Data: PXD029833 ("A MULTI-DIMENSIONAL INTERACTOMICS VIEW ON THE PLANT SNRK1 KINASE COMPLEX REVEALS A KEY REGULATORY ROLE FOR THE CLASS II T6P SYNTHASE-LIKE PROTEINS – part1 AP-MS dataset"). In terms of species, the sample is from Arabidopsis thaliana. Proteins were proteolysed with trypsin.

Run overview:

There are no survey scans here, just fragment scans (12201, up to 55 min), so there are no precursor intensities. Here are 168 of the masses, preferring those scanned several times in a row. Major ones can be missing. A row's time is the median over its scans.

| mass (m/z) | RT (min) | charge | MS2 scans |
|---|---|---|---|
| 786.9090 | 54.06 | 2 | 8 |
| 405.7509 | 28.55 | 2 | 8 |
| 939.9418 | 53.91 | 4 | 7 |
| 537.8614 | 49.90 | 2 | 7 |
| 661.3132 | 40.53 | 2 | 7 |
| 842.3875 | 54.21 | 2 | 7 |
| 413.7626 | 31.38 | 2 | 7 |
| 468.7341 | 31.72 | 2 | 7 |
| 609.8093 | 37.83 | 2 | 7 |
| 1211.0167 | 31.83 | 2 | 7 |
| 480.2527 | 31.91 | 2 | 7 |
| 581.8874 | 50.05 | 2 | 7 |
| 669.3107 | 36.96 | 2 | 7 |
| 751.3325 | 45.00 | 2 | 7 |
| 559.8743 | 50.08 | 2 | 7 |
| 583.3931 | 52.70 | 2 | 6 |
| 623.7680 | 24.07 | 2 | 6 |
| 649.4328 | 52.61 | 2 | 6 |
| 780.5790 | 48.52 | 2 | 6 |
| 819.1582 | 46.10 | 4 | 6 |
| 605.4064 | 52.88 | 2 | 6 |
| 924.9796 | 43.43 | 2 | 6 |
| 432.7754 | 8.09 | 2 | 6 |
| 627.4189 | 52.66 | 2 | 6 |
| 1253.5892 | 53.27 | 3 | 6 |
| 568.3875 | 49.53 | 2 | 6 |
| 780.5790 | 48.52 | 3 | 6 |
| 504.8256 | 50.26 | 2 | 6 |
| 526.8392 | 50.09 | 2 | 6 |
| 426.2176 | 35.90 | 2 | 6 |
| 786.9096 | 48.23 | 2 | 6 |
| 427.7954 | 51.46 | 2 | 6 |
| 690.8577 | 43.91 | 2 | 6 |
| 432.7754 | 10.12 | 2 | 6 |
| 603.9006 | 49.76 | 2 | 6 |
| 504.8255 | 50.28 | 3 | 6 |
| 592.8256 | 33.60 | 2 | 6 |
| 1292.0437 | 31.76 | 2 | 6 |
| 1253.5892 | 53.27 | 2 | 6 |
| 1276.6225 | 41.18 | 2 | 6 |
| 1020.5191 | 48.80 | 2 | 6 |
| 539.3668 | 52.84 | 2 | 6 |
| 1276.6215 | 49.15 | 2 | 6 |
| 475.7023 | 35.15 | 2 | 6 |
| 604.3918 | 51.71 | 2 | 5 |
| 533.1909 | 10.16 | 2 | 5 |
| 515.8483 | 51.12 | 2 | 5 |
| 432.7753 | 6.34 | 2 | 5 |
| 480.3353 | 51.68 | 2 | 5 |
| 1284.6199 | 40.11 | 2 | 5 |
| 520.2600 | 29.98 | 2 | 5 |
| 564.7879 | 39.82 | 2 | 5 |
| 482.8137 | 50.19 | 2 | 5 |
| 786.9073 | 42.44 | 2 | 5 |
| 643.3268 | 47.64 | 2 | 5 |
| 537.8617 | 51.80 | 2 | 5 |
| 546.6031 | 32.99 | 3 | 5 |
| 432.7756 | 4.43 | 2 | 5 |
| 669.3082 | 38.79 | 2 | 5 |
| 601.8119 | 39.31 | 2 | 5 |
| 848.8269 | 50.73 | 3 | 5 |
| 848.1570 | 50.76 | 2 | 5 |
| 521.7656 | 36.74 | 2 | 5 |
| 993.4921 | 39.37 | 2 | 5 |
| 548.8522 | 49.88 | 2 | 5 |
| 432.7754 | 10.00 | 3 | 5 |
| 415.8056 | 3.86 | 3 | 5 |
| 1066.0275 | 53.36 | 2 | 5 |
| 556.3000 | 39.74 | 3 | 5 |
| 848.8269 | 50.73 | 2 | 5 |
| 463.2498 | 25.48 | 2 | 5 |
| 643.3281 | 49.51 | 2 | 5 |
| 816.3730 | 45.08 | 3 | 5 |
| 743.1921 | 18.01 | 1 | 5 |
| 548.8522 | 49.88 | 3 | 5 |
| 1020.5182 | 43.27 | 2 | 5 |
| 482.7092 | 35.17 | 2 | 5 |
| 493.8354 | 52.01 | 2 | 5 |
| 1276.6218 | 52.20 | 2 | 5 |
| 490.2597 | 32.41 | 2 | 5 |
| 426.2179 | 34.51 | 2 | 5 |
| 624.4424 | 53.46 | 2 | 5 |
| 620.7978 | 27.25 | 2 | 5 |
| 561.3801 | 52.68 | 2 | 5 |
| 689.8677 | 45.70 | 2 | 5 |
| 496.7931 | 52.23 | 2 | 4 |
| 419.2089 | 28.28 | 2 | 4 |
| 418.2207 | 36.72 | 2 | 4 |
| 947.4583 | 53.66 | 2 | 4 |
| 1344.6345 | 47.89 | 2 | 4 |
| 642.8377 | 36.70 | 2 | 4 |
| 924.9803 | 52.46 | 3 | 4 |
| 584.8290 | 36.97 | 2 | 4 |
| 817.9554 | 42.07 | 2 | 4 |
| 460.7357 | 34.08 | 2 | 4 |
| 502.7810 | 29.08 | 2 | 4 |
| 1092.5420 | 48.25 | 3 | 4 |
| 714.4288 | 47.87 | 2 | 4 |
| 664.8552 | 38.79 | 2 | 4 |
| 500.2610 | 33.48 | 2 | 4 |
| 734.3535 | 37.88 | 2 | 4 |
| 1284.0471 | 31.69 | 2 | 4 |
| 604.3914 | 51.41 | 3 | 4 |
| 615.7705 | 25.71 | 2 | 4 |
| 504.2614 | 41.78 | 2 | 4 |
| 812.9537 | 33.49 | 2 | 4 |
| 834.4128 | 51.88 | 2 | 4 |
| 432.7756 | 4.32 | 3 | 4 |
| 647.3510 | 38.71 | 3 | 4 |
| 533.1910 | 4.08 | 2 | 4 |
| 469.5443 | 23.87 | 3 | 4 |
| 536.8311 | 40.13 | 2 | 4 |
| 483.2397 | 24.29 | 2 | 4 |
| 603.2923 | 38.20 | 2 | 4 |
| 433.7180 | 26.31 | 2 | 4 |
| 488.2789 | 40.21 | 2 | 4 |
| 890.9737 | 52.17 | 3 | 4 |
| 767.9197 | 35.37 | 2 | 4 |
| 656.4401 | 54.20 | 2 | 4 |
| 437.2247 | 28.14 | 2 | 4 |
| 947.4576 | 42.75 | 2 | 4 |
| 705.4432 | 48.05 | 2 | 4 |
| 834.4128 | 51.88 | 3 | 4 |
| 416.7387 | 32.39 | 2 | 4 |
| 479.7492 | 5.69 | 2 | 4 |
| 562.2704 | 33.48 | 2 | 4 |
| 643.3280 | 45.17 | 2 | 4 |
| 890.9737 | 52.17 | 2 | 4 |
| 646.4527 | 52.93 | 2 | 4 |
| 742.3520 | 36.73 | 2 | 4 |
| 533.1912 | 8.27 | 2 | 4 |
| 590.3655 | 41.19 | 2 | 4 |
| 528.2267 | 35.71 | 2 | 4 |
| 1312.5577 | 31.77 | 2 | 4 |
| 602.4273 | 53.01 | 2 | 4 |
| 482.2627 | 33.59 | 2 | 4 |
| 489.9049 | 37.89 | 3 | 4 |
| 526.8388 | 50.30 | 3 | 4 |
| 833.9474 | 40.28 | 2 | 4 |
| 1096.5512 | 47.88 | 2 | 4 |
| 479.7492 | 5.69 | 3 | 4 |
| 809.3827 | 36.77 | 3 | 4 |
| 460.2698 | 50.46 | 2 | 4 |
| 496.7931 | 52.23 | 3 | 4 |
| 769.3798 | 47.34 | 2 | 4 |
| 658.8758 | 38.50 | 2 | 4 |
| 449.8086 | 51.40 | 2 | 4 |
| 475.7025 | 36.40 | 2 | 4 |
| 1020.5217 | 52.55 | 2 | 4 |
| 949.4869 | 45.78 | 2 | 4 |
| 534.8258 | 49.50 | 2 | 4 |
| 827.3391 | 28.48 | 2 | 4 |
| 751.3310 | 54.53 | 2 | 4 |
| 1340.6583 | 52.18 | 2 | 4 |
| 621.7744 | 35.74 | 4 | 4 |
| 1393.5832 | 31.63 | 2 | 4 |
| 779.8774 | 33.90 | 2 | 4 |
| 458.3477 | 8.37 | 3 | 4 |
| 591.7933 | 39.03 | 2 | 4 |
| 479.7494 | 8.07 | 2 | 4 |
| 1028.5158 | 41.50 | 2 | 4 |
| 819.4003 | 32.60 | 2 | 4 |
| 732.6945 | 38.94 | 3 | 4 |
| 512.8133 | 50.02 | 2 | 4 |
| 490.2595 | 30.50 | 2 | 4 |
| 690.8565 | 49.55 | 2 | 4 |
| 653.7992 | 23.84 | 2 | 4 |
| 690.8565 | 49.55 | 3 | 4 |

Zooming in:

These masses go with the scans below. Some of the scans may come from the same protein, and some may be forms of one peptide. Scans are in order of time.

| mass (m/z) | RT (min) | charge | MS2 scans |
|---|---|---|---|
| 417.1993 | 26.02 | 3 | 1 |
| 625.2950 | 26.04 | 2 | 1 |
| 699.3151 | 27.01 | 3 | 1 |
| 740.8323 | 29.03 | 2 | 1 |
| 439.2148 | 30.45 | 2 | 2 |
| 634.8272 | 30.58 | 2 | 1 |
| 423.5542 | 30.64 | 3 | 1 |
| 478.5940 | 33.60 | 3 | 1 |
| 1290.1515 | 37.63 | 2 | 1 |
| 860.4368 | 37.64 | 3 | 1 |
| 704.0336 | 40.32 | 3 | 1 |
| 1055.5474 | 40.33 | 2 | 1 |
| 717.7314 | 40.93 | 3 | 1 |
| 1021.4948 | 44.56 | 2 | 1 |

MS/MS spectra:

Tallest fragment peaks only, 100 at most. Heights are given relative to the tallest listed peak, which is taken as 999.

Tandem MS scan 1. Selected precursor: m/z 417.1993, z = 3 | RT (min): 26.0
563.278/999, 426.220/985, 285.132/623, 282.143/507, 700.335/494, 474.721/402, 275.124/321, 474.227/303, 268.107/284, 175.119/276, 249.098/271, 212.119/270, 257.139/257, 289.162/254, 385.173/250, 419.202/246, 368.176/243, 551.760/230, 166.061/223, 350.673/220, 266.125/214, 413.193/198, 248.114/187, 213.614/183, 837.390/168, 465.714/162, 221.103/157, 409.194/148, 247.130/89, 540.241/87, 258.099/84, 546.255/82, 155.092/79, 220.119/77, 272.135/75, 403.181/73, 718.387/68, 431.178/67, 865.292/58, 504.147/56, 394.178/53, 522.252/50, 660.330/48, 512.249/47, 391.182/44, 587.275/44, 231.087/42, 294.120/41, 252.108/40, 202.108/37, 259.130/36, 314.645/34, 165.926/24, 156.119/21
Peaks accounted for: y4 (563.278), y3 (426.220), b2 (285.132), y4(2+) (282.143), y5 (700.335), y7-NH3(2+) (474.721), internal-HH (275.124), y1 (175.119), a2 (257.139), y2 (289.162), y6(2+) (419.202), y8(3+) (368.176), y8(2+) (551.760), y5(2+) (350.673), internal-HQ (266.125), b3 (413.193), y3(2+) (213.614), y6 (837.390), y3-NH3 (409.194), internal-HH-CO (247.130), internal-HQHH (540.241), y4-NH3 (546.255), y2-NH3 (272.135), internal-HQH (403.181), internal-HN (252.108)
Assignment: FHQHHHHNR [very high, 99%]

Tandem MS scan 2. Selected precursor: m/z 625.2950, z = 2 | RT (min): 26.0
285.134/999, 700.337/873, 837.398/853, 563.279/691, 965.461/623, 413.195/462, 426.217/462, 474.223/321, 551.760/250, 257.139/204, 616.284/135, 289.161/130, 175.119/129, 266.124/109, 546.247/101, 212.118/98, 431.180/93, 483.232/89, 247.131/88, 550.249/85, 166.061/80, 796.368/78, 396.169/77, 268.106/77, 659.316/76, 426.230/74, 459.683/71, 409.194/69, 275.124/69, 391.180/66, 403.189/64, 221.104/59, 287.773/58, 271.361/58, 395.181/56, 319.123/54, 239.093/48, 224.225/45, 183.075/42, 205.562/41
Same neutral mass as scan 1, at another charge and at about the same time. Shared peaks include that scan's b3, y1, y2, y3, y4, y5, y6 and y8(2+).
Peaks accounted for: b2 (285.134), y5 (700.337), y6 (837.398), y4 (563.279), y7 (965.461), b3 (413.195), y3 (426.217), y8(2+) (551.760), a2 (257.139), p-H2O(2+) (616.284), y2 (289.161), y1 (175.119), internal-HQ (266.124), y4-NH3 (546.247), y7(2+) (483.232), internal-HH-CO (247.131), b4 (550.249), b3-NH3 (396.169), y3-NH3 (409.194), internal-HH (275.124), b3-H2O (395.181)
Assignment: FHQHHHHNR [very high, 99%]

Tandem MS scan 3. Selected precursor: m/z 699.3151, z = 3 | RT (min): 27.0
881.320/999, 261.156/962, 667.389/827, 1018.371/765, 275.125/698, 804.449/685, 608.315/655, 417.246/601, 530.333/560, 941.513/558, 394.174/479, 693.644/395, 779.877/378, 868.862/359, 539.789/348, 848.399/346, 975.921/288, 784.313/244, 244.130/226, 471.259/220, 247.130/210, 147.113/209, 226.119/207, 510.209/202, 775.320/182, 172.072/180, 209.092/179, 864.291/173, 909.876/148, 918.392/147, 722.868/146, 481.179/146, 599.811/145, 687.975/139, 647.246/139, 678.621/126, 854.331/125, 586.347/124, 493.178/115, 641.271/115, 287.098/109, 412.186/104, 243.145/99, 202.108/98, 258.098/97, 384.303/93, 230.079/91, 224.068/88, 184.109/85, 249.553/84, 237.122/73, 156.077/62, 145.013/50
Peaks accounted for: b8 (881.320), y2 (261.156), y6 (667.389), b9 (1018.371), internal-HH (275.125), y7 (804.449), y10(2+) (608.315), y4 (417.246), y5 (530.333), y8 (941.513), p-NH3(3+) (693.644), y13(2+) (779.877), b15(2+) (868.862), y9(2+) (539.789), y14(2+) (848.399), y2-NH3 (244.130), y8(2+) (471.259), internal-HH-CO (247.130), y1 (147.113), b2 (172.072), b8-NH3 (864.291), b16-NH3(2+) (909.876), b16(2+) (918.392), internal-NDNH (481.179), y10-NH3(2+) (599.811), b3 (287.098), internal-HHH (412.186), y2-H2O (243.145), internal-ND (230.079)
Assignment: GNDNHNNDHHHHHLGVNK [very high, 99%]

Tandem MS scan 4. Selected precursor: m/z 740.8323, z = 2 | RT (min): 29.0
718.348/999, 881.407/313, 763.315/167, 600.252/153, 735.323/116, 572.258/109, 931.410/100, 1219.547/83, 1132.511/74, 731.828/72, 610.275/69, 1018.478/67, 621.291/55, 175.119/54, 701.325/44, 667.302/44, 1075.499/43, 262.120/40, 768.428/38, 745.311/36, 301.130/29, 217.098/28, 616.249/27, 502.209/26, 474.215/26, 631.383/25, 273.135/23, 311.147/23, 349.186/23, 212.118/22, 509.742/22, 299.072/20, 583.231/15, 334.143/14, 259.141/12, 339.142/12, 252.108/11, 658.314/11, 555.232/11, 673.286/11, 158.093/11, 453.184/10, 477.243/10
Peaks accounted for: y7 (718.348), y8 (881.407), b7 (763.315), b6 (600.252), a7 (735.323), a6 (572.258), y12 (1219.547), y11 (1132.511), p-H2O(2+) (731.828), y12(2+) (610.275), y9 (1018.478), y6 (621.291), y1 (175.119), y7-NH3 (701.325), y13(2+) (667.302), y10 (1075.499), b2 (262.120), b7-H2O (745.311), internal-HY (301.130), internal-HY-CO (273.135), y3 (349.186), y9(2+) (509.742), b6-NH3 (583.231), internal-SGGH (339.142), internal-GGH (252.108), y1-NH3 (158.093), y4 (477.243)
Assignment: FNSGGHYPGSQSSR [very high, 99%]

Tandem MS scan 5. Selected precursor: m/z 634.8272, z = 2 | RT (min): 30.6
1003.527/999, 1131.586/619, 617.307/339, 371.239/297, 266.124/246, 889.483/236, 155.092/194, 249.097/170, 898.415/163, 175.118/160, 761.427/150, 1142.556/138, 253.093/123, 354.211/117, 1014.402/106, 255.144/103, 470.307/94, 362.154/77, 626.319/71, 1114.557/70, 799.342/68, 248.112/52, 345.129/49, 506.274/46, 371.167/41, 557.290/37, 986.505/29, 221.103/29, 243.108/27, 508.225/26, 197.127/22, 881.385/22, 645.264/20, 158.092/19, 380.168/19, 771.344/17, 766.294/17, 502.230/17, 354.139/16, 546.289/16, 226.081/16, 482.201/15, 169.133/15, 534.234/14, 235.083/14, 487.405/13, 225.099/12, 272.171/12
Peaks accounted for: y8 (1003.527), y9 (1131.586), y3 (371.239), b2 (266.124), y7 (889.483), b2-NH3 (249.097), b7 (898.415), y1 (175.118), y6 (761.427), y3-NH3 (354.211), y4 (470.307), b3-H2O (362.154), y9-NH3 (1114.557), b6 (799.342), b2-H2O (248.112), internal-QNQ (371.167), y8-NH3 (986.505), internal-QN (243.108), b4 (508.225), internal-VP (197.127), b7-NH3 (881.385), y1-NH3 (158.092), b3 (380.168), internal-VP-CO (169.133)
Assignment: HQNQQYVPVR [very high, 99%]

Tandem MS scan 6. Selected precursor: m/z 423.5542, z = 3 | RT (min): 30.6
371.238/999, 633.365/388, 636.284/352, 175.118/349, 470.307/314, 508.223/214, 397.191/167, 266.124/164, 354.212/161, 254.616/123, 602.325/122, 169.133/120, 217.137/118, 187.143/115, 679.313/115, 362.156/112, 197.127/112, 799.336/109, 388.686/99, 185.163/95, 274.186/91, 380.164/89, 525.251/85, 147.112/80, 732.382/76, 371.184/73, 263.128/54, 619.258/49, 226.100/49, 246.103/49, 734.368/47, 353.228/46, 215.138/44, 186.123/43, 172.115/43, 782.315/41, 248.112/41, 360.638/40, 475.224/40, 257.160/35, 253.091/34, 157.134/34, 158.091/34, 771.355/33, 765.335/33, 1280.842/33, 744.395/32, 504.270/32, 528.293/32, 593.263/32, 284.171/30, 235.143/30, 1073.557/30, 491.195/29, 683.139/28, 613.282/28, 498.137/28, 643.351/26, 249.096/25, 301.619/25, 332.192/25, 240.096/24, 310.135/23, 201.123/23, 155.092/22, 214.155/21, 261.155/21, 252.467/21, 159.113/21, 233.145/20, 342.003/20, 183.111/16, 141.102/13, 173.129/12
Same neutral mass as scan 5, at another charge and at about the same time. Recurring here: that scan's b2, b3, b4, b6, y1, y3 and y4.
Peaks accounted for: y3 (371.238), y5 (633.365), b5 (636.284), y1 (175.118), y4 (470.307), b4 (508.223), b2 (266.124), y3-NH3 (354.212), b4(2+) (254.616), internal-VP-CO (169.133), b3-H2O (362.156), internal-VP (197.127), b6 (799.336), y2 (274.186), b3 (380.164), b5-NH3 (619.258), b4-NH3(2+) (246.103), y3-H2O (353.228), y3(2+) (186.123), b6-NH3 (782.315), b2-H2O (248.112), y2-NH3 (257.160), y1-NH3 (158.091), a6 (771.355), y6-NH3 (744.395), b4-NH3 (491.195), b2-NH3 (249.096), b5-NH3(2+) (310.135)
Assignment: HQNQQYVPVR [very high, 99%]

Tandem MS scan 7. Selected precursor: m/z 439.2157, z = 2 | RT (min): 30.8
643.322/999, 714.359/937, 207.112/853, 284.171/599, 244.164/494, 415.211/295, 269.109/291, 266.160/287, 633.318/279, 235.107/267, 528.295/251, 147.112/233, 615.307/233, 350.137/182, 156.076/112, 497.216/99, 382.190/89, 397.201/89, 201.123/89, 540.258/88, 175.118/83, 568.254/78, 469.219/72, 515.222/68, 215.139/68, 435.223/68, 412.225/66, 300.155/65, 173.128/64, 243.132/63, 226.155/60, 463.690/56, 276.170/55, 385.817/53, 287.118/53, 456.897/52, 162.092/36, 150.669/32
Peaks accounted for: y5 (643.322), y6 (714.359), a2 (207.112), y2 (284.171), y3 (415.211), y2-H2O (266.160), b2 (235.107), y4 (528.295), y1 (147.112), b3 (350.137), internal-DIMH (497.216), internal-IMH (382.190), y3-H2O (397.201), internal-ADI (300.155)
Assignment: YADIMHK [very high, 99%]

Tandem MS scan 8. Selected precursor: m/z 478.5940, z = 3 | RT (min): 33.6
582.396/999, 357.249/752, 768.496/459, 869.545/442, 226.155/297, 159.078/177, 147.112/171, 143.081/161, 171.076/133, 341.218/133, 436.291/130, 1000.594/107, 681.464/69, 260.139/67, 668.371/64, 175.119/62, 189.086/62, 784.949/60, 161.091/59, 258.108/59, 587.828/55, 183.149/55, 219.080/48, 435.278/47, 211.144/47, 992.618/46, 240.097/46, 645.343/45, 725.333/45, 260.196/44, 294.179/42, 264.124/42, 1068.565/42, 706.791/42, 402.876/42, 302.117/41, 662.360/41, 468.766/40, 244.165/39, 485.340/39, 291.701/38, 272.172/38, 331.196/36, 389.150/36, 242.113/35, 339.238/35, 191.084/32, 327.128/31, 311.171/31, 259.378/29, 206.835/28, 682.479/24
Peaks accounted for: y5 (582.396), y3 (357.249), y7 (768.496), y8 (869.545), internal-PK (226.155), b2 (159.078), y1 (147.112), internal-ST-H2O (171.076), internal-PKPL (436.291), y6 (681.464), internal-ST (189.086), internal-ST-CO (161.091), y11(2+) (587.828), internal-PL-CO (183.149), internal-SM (219.080), y8(2+) (435.278), internal-PL (211.144), y2 (260.196), y4 (485.340), y5(2+) (291.701), b3-H2O (242.113), y3-H2O (339.238), internal-SM-CO (191.084)
Assignment: ASTSSMTSVPKPLK [very high, 99%]

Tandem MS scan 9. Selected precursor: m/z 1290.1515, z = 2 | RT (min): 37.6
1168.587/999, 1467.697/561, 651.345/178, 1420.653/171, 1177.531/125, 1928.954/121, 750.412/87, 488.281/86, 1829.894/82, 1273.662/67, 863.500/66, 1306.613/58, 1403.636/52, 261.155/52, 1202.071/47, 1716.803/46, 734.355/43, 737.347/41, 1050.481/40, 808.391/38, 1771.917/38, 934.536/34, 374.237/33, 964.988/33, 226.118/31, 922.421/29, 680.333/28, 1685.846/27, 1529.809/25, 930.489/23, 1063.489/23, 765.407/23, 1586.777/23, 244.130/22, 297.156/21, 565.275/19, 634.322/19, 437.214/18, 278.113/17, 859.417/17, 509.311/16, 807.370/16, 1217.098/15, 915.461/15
Peaks accounted for: y20(2+) (1168.587), y5 (651.345), b12 (1420.653), b17 (1928.954), y6 (750.412), y4 (488.281), b16 (1829.894), y7 (863.500), b11 (1306.613), b12-NH3 (1403.636), y2 (261.155), b15 (1716.803), b9 (1050.481), b7 (808.391), y15 (1771.917), y8 (934.536), y3 (374.237), b17(2+) (964.988), b2-H2O (226.118), b8 (922.421), b6 (680.333), y13 (1529.809), y13(2+) (765.407), b2 (244.130), internal-PQA (297.156), internal-PPNQQ (565.275), y5-NH3 (634.322), internal-PPNQ (437.214), internal-YN (278.113), internal-PQALV (509.311), b21(2+) (1217.098), b16(2+) (915.461)
Assignment: KDPPNQQNQQQNPQALVYNINK [very high, 99%]

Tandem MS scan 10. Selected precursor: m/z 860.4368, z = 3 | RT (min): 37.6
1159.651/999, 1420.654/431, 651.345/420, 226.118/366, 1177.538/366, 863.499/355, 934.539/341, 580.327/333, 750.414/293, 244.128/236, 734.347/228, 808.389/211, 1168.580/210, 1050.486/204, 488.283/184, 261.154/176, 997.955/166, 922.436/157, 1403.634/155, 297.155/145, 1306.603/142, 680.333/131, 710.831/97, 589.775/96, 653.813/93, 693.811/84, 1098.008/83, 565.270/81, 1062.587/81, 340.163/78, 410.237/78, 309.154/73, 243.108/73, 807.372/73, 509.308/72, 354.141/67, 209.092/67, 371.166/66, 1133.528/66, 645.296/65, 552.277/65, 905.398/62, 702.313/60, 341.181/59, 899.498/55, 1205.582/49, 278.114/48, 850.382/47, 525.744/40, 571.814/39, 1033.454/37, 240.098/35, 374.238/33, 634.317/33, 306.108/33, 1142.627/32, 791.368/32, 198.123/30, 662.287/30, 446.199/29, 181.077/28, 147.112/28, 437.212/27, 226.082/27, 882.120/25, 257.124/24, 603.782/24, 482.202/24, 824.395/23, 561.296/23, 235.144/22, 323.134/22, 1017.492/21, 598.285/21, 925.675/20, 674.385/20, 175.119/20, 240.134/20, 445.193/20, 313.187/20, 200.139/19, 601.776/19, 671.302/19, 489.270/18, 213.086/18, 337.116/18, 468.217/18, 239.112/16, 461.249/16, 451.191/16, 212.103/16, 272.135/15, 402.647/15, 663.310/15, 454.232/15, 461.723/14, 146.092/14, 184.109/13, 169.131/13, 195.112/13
Same neutral mass as scan 9, in a different charge state and at about the same time. Recurring here: scan 9's y2, y3, y4, y5, y6, y7, y8 and y20(2+).
Peaks accounted for: y10 (1159.651), b12 (1420.654), y5 (651.345), b2-H2O (226.118), y7 (863.499), y8 (934.539), y10(2+) (580.327), y6 (750.414), b2 (244.128), b7 (808.389), y20(2+) (1168.580), b9 (1050.486), y4 (488.283), y2 (261.154), b8 (922.436), b12-NH3 (1403.634), internal-PQA (297.155), b11 (1306.603), b6 (680.333), b12(2+) (710.831), b10(2+) (589.775), b11(2+) (653.813), internal-PPNQQ (565.270), y9 (1062.587), internal-PNQ (340.163), internal-PQAL (410.237), internal-PPN (309.154), internal-NQ (243.108), internal-PQALV (509.308), internal-NQQ (371.166), b11-NH3(2+) (645.296), b5 (552.277), b8-NH3 (905.398), b12-NH3(2+) (702.313), b3 (341.181), internal-YN (278.114), b15-NH3(2+) (850.382), b9(2+) (525.744), y10-NH3(2+) (571.814), b9-NH3 (1033.454), y3 (374.238), y5-NH3 (634.317), y10-NH3 (1142.627), b7-NH3 (791.368), y1 (147.112), internal-PPNQ (437.212), internal-QQ (257.124), a3 (313.187), internal-DP (213.086), internal-PNQQ (468.217), internal-PN (212.103), b6-NH3 (663.310), b8(2+) (461.723), internal-PN-CO (184.109), internal-PP (195.112)
Assignment: KDPPNQQNQQQNPQALVYNINK [very high, 99%]

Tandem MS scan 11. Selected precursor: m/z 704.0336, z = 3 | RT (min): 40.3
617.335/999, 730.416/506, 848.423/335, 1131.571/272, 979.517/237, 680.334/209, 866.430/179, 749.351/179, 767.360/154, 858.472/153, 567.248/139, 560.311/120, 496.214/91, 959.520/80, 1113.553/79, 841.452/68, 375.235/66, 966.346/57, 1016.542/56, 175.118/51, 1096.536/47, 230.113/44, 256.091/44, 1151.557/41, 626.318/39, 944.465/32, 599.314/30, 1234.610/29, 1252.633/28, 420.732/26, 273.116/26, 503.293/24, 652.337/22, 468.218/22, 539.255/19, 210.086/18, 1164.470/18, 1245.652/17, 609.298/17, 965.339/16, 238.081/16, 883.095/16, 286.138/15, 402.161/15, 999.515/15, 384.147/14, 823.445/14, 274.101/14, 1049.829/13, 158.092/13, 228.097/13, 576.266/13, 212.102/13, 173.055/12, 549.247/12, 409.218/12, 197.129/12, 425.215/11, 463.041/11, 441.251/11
Peaks accounted for: y6 (617.335), y7 (730.416), b9-H2O (848.423), y11 (1131.571), b10 (979.517), b7 (680.334), b9 (866.430), b8-H2O (749.351), b8 (767.360), y8 (858.472), b6 (567.248), y5 (560.311), b5 (496.214), y9 (959.520), y11-H2O (1113.553), y8-NH3 (841.452), y3 (375.235), y10 (1016.542), y1 (175.118), b3 (230.113), internal-N(+0.98)GT-H2O (256.091), b12 (1151.557), b13-H2O (1234.610), b13 (1252.633), y8-H2O(2+) (420.732), internal-GQS (273.116), y4 (503.293), a7 (652.337), a5 (468.218), b11-NH3(2+) (539.255), internal-LN(+0.98)G (286.138), internal-N(+0.98)GTQ (402.161), y10-NH3 (999.515), internal-N(+0.98)GT (274.101), y1-NH3 (158.092), b3-H2O (212.102), internal-N(+0.98)G (173.055), b6-H2O (549.247), internal-HALS (409.218)
Assignment: ASAEHALSVLN(+0.98)GTQLGGQSIR [very high, 99%]

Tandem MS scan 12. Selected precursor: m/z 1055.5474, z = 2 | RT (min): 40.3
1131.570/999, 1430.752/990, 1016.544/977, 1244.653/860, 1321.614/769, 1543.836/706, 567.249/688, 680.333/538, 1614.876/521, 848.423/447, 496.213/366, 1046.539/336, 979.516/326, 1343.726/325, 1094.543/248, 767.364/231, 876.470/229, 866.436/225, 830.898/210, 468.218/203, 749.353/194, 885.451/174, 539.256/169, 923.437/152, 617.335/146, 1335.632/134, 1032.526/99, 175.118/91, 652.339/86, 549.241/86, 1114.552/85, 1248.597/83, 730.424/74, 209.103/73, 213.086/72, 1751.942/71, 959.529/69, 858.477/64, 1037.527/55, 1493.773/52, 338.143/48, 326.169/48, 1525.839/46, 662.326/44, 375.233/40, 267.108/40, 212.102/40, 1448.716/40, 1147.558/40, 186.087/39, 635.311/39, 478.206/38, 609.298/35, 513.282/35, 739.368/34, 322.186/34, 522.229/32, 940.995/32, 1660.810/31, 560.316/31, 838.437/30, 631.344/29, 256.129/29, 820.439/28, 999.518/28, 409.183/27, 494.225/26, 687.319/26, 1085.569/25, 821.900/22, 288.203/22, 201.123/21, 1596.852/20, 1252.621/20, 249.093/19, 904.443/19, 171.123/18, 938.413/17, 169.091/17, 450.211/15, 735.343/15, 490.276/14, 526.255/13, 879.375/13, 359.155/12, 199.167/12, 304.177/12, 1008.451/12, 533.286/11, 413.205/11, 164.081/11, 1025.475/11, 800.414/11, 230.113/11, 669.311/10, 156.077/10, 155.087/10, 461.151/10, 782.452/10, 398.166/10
Same neutral mass as scan 11, in a different charge state and at about the same time. Recurring here: that scan's y3, y5, y6, y7, y8, y9, y10 and y11.
Peaks accounted for: y11 (1131.570), y14 (1430.752), y10 (1016.544), y12 (1244.653), y15 (1543.836), b6 (567.249), b7 (680.333), y16 (1614.876), b9-H2O (848.423), b5 (496.213), p-H2O(2+) (1046.539), b10 (979.516), y13 (1343.726), b11 (1094.543), b8 (767.364), y17(2+) (876.470), b9 (866.436), a5 (468.218), b8-H2O (749.353), b11-NH3(2+) (539.256), y6 (617.335), y1 (175.118), a7 (652.339), b6-H2O (549.241), y11-NH3 (1114.552), y7 (730.424), internal-HA (209.103), y17 (1751.942), y9 (959.529), y8 (858.477), internal-AEH (338.143), y15-H2O (1525.839), b7-H2O (662.326), y3 (375.233), internal-EH (267.108), b3-H2O (212.102), internal-GQ (186.087), b5-H2O (478.206), a8 (739.368), internal-HAL (322.186), y18(2+) (940.995), y5 (560.316), a9 (838.437), y10-NH3 (999.518), internal-AEHA (409.183), y2 (288.203), internal-LS (201.123), y16-H2O (1596.852), b13 (1252.621), b4 (359.155), b3 (230.113)
Assignment: ASAEHALSVLN(+0.98)GTQLGGQSIR [very high, 99%]

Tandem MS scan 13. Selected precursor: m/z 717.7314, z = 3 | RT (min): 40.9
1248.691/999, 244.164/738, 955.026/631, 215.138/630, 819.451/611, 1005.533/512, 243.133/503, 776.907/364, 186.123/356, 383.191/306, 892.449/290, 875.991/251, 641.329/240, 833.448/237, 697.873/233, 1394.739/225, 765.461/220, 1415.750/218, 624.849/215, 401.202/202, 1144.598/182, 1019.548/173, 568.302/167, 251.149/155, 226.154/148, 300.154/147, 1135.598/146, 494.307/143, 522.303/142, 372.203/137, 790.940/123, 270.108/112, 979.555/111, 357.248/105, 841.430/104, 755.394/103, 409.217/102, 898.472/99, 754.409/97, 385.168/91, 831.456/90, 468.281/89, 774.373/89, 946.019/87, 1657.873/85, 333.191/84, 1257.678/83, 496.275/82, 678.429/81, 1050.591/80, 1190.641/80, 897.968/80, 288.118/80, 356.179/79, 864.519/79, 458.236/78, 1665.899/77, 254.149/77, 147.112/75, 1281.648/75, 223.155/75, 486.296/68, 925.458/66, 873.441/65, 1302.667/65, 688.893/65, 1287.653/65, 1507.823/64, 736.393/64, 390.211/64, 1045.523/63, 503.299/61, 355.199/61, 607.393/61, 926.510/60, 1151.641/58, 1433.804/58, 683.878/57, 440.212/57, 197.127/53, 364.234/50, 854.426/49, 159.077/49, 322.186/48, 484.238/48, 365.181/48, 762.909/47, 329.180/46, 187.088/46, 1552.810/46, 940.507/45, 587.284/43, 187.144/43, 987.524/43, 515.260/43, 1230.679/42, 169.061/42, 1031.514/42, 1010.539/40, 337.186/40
Peaks accounted for: y12 (1248.691), y2 (244.164), y19(2+) (955.026), a2 (215.138), y16(2+) (819.451), b2 (243.133), internal-GK (186.123), b4-H2O (383.191), y17(2+) (875.991), y7 (765.461), y12(2+) (624.849), b4 (401.202), y20(2+) (1019.548), internal-IH (251.149), y2-H2O (226.154), b3 (300.154), y4 (494.307), y15(2+) (790.940), internal-EGT-H2O (270.108), y9 (979.555), y3 (357.248), internal-SAIH (409.217), b18(2+) 13C (898.472), internal-PTAD (385.168), b17 (1657.873), internal-FGK (333.191), b5-H2O (496.275), y6 (678.429), y10 (1050.591), b18(2+) (897.968), internal-EGT (288.118), y8 (864.519), y1 (147.112), internal-IH-CO (223.155), y13(2+) (688.893), b13 (1287.653), internal-GFGK (390.211), y5 (607.393), y18(2+) (926.510), y11 (1151.641), y14 (1433.804), internal-IHI (364.234), internal-GT (159.077), internal-AIH (322.186), internal-PTADV (484.238), internal-GTIG (329.180), y12-H2O (1230.679), y20-H2O(2+) (1010.539)
Assignment: LEGTIGFGKPTADVSAIHIPK [very high, 99%]

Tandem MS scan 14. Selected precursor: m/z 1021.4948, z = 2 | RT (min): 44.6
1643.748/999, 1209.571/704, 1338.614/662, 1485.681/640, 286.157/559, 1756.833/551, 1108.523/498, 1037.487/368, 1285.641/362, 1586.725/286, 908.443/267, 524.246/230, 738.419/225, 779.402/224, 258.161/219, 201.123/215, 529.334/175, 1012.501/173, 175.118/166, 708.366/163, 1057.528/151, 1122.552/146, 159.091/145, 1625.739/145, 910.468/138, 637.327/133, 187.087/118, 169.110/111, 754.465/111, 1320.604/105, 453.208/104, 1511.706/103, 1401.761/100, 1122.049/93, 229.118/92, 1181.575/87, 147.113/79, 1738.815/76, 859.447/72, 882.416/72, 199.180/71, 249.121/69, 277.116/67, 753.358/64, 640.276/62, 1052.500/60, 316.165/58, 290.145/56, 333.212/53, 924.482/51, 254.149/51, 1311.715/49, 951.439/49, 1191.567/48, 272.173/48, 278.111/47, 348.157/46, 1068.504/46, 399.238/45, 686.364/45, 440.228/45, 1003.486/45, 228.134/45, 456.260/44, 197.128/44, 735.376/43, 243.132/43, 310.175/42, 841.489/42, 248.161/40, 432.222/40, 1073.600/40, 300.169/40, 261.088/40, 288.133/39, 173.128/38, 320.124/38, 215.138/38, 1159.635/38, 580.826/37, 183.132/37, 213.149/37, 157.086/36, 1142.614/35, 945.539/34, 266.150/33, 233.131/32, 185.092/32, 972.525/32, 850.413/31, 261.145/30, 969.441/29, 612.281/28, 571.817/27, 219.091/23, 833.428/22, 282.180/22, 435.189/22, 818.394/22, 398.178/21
Peaks accounted for: y15 (1643.748), y11 (1209.571), y12 (1338.614), y13 (1485.681), b2 (286.157), y16 (1756.833), y10 (1108.523), y9 (1037.487), y14 (1586.725), y8 (908.443), y4 (524.246), y7 (779.402), a2 (258.161), y1 (175.118), y6 (708.366), imm. W (159.091), y15-H2O (1625.739), y5 (637.327), y12-H2O (1320.604), y3 (453.208), y16-H2O (1738.815), internal-TF (249.121), internal-FE (277.116), y2 (290.145), y11-H2O (1191.567), internal-WL-CO (272.173), b3 (399.238), b6-H2O (686.364), b4 (456.260), internal-WL (300.169), internal-GTFE (435.189)
Assignment: VWLGTFETAEEAALAYDR [very high, 99%]

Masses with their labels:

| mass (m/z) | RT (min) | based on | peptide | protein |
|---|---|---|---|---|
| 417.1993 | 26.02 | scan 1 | FHQHHHHNR | LARP6B |
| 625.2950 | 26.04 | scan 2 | FHQHHHHNR | LARP6B |
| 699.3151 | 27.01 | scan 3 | GNDNHNNDHHHHHLGVNK | VQ domain-containing protein (A0A178UU33) |
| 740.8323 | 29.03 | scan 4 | FNSGGHYPGSQSSR | CCHC-type domain-containing protein (A0A654FI58) |
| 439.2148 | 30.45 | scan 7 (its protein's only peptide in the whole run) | YADIMHK | PRP31 (rests on one peptide) |
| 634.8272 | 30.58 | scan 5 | HQNQQYVPVR | LARP6B |
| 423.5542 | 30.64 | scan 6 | HQNQQYVPVR | LARP6B |
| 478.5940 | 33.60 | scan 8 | ASTSSMTSVPKPLK | RPN1A |
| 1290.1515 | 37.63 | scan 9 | KDPPNQQNQQQNPQALVYNINK | VQ domain-containing protein (A0A178UU33) |
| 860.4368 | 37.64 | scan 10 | KDPPNQQNQQQNPQALVYNINK | VQ domain-containing protein (A0A178UU33) |
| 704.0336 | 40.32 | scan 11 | ASAEHALSVLN(+0.98)GTQLGGQSIR | RBP45A |
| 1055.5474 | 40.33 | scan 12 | ASAEHALSVLN(+0.98)GTQLGGQSIR | RBP45A |
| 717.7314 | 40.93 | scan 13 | LEGTIGFGKPTADVSAIHIPK | Water stress and hypersensitive response domain-containing protein (A0A178VUS5) |
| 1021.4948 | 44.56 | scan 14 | VWLGTFETAEEAALAYDR | ERF113 |

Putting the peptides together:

- Scans 1, 2, 5 and 6: 2 peptides of La-related protein 6B (LARP6B, O80567). These scans cover residues 117-135 of its 545 residues.
- Scans 3, 9 and 10: 2 peptides of VQ domain-containing protein (At5g46780, A0A178UU33). These scans cover residues 8-25 and 32-53 of its 237 residues.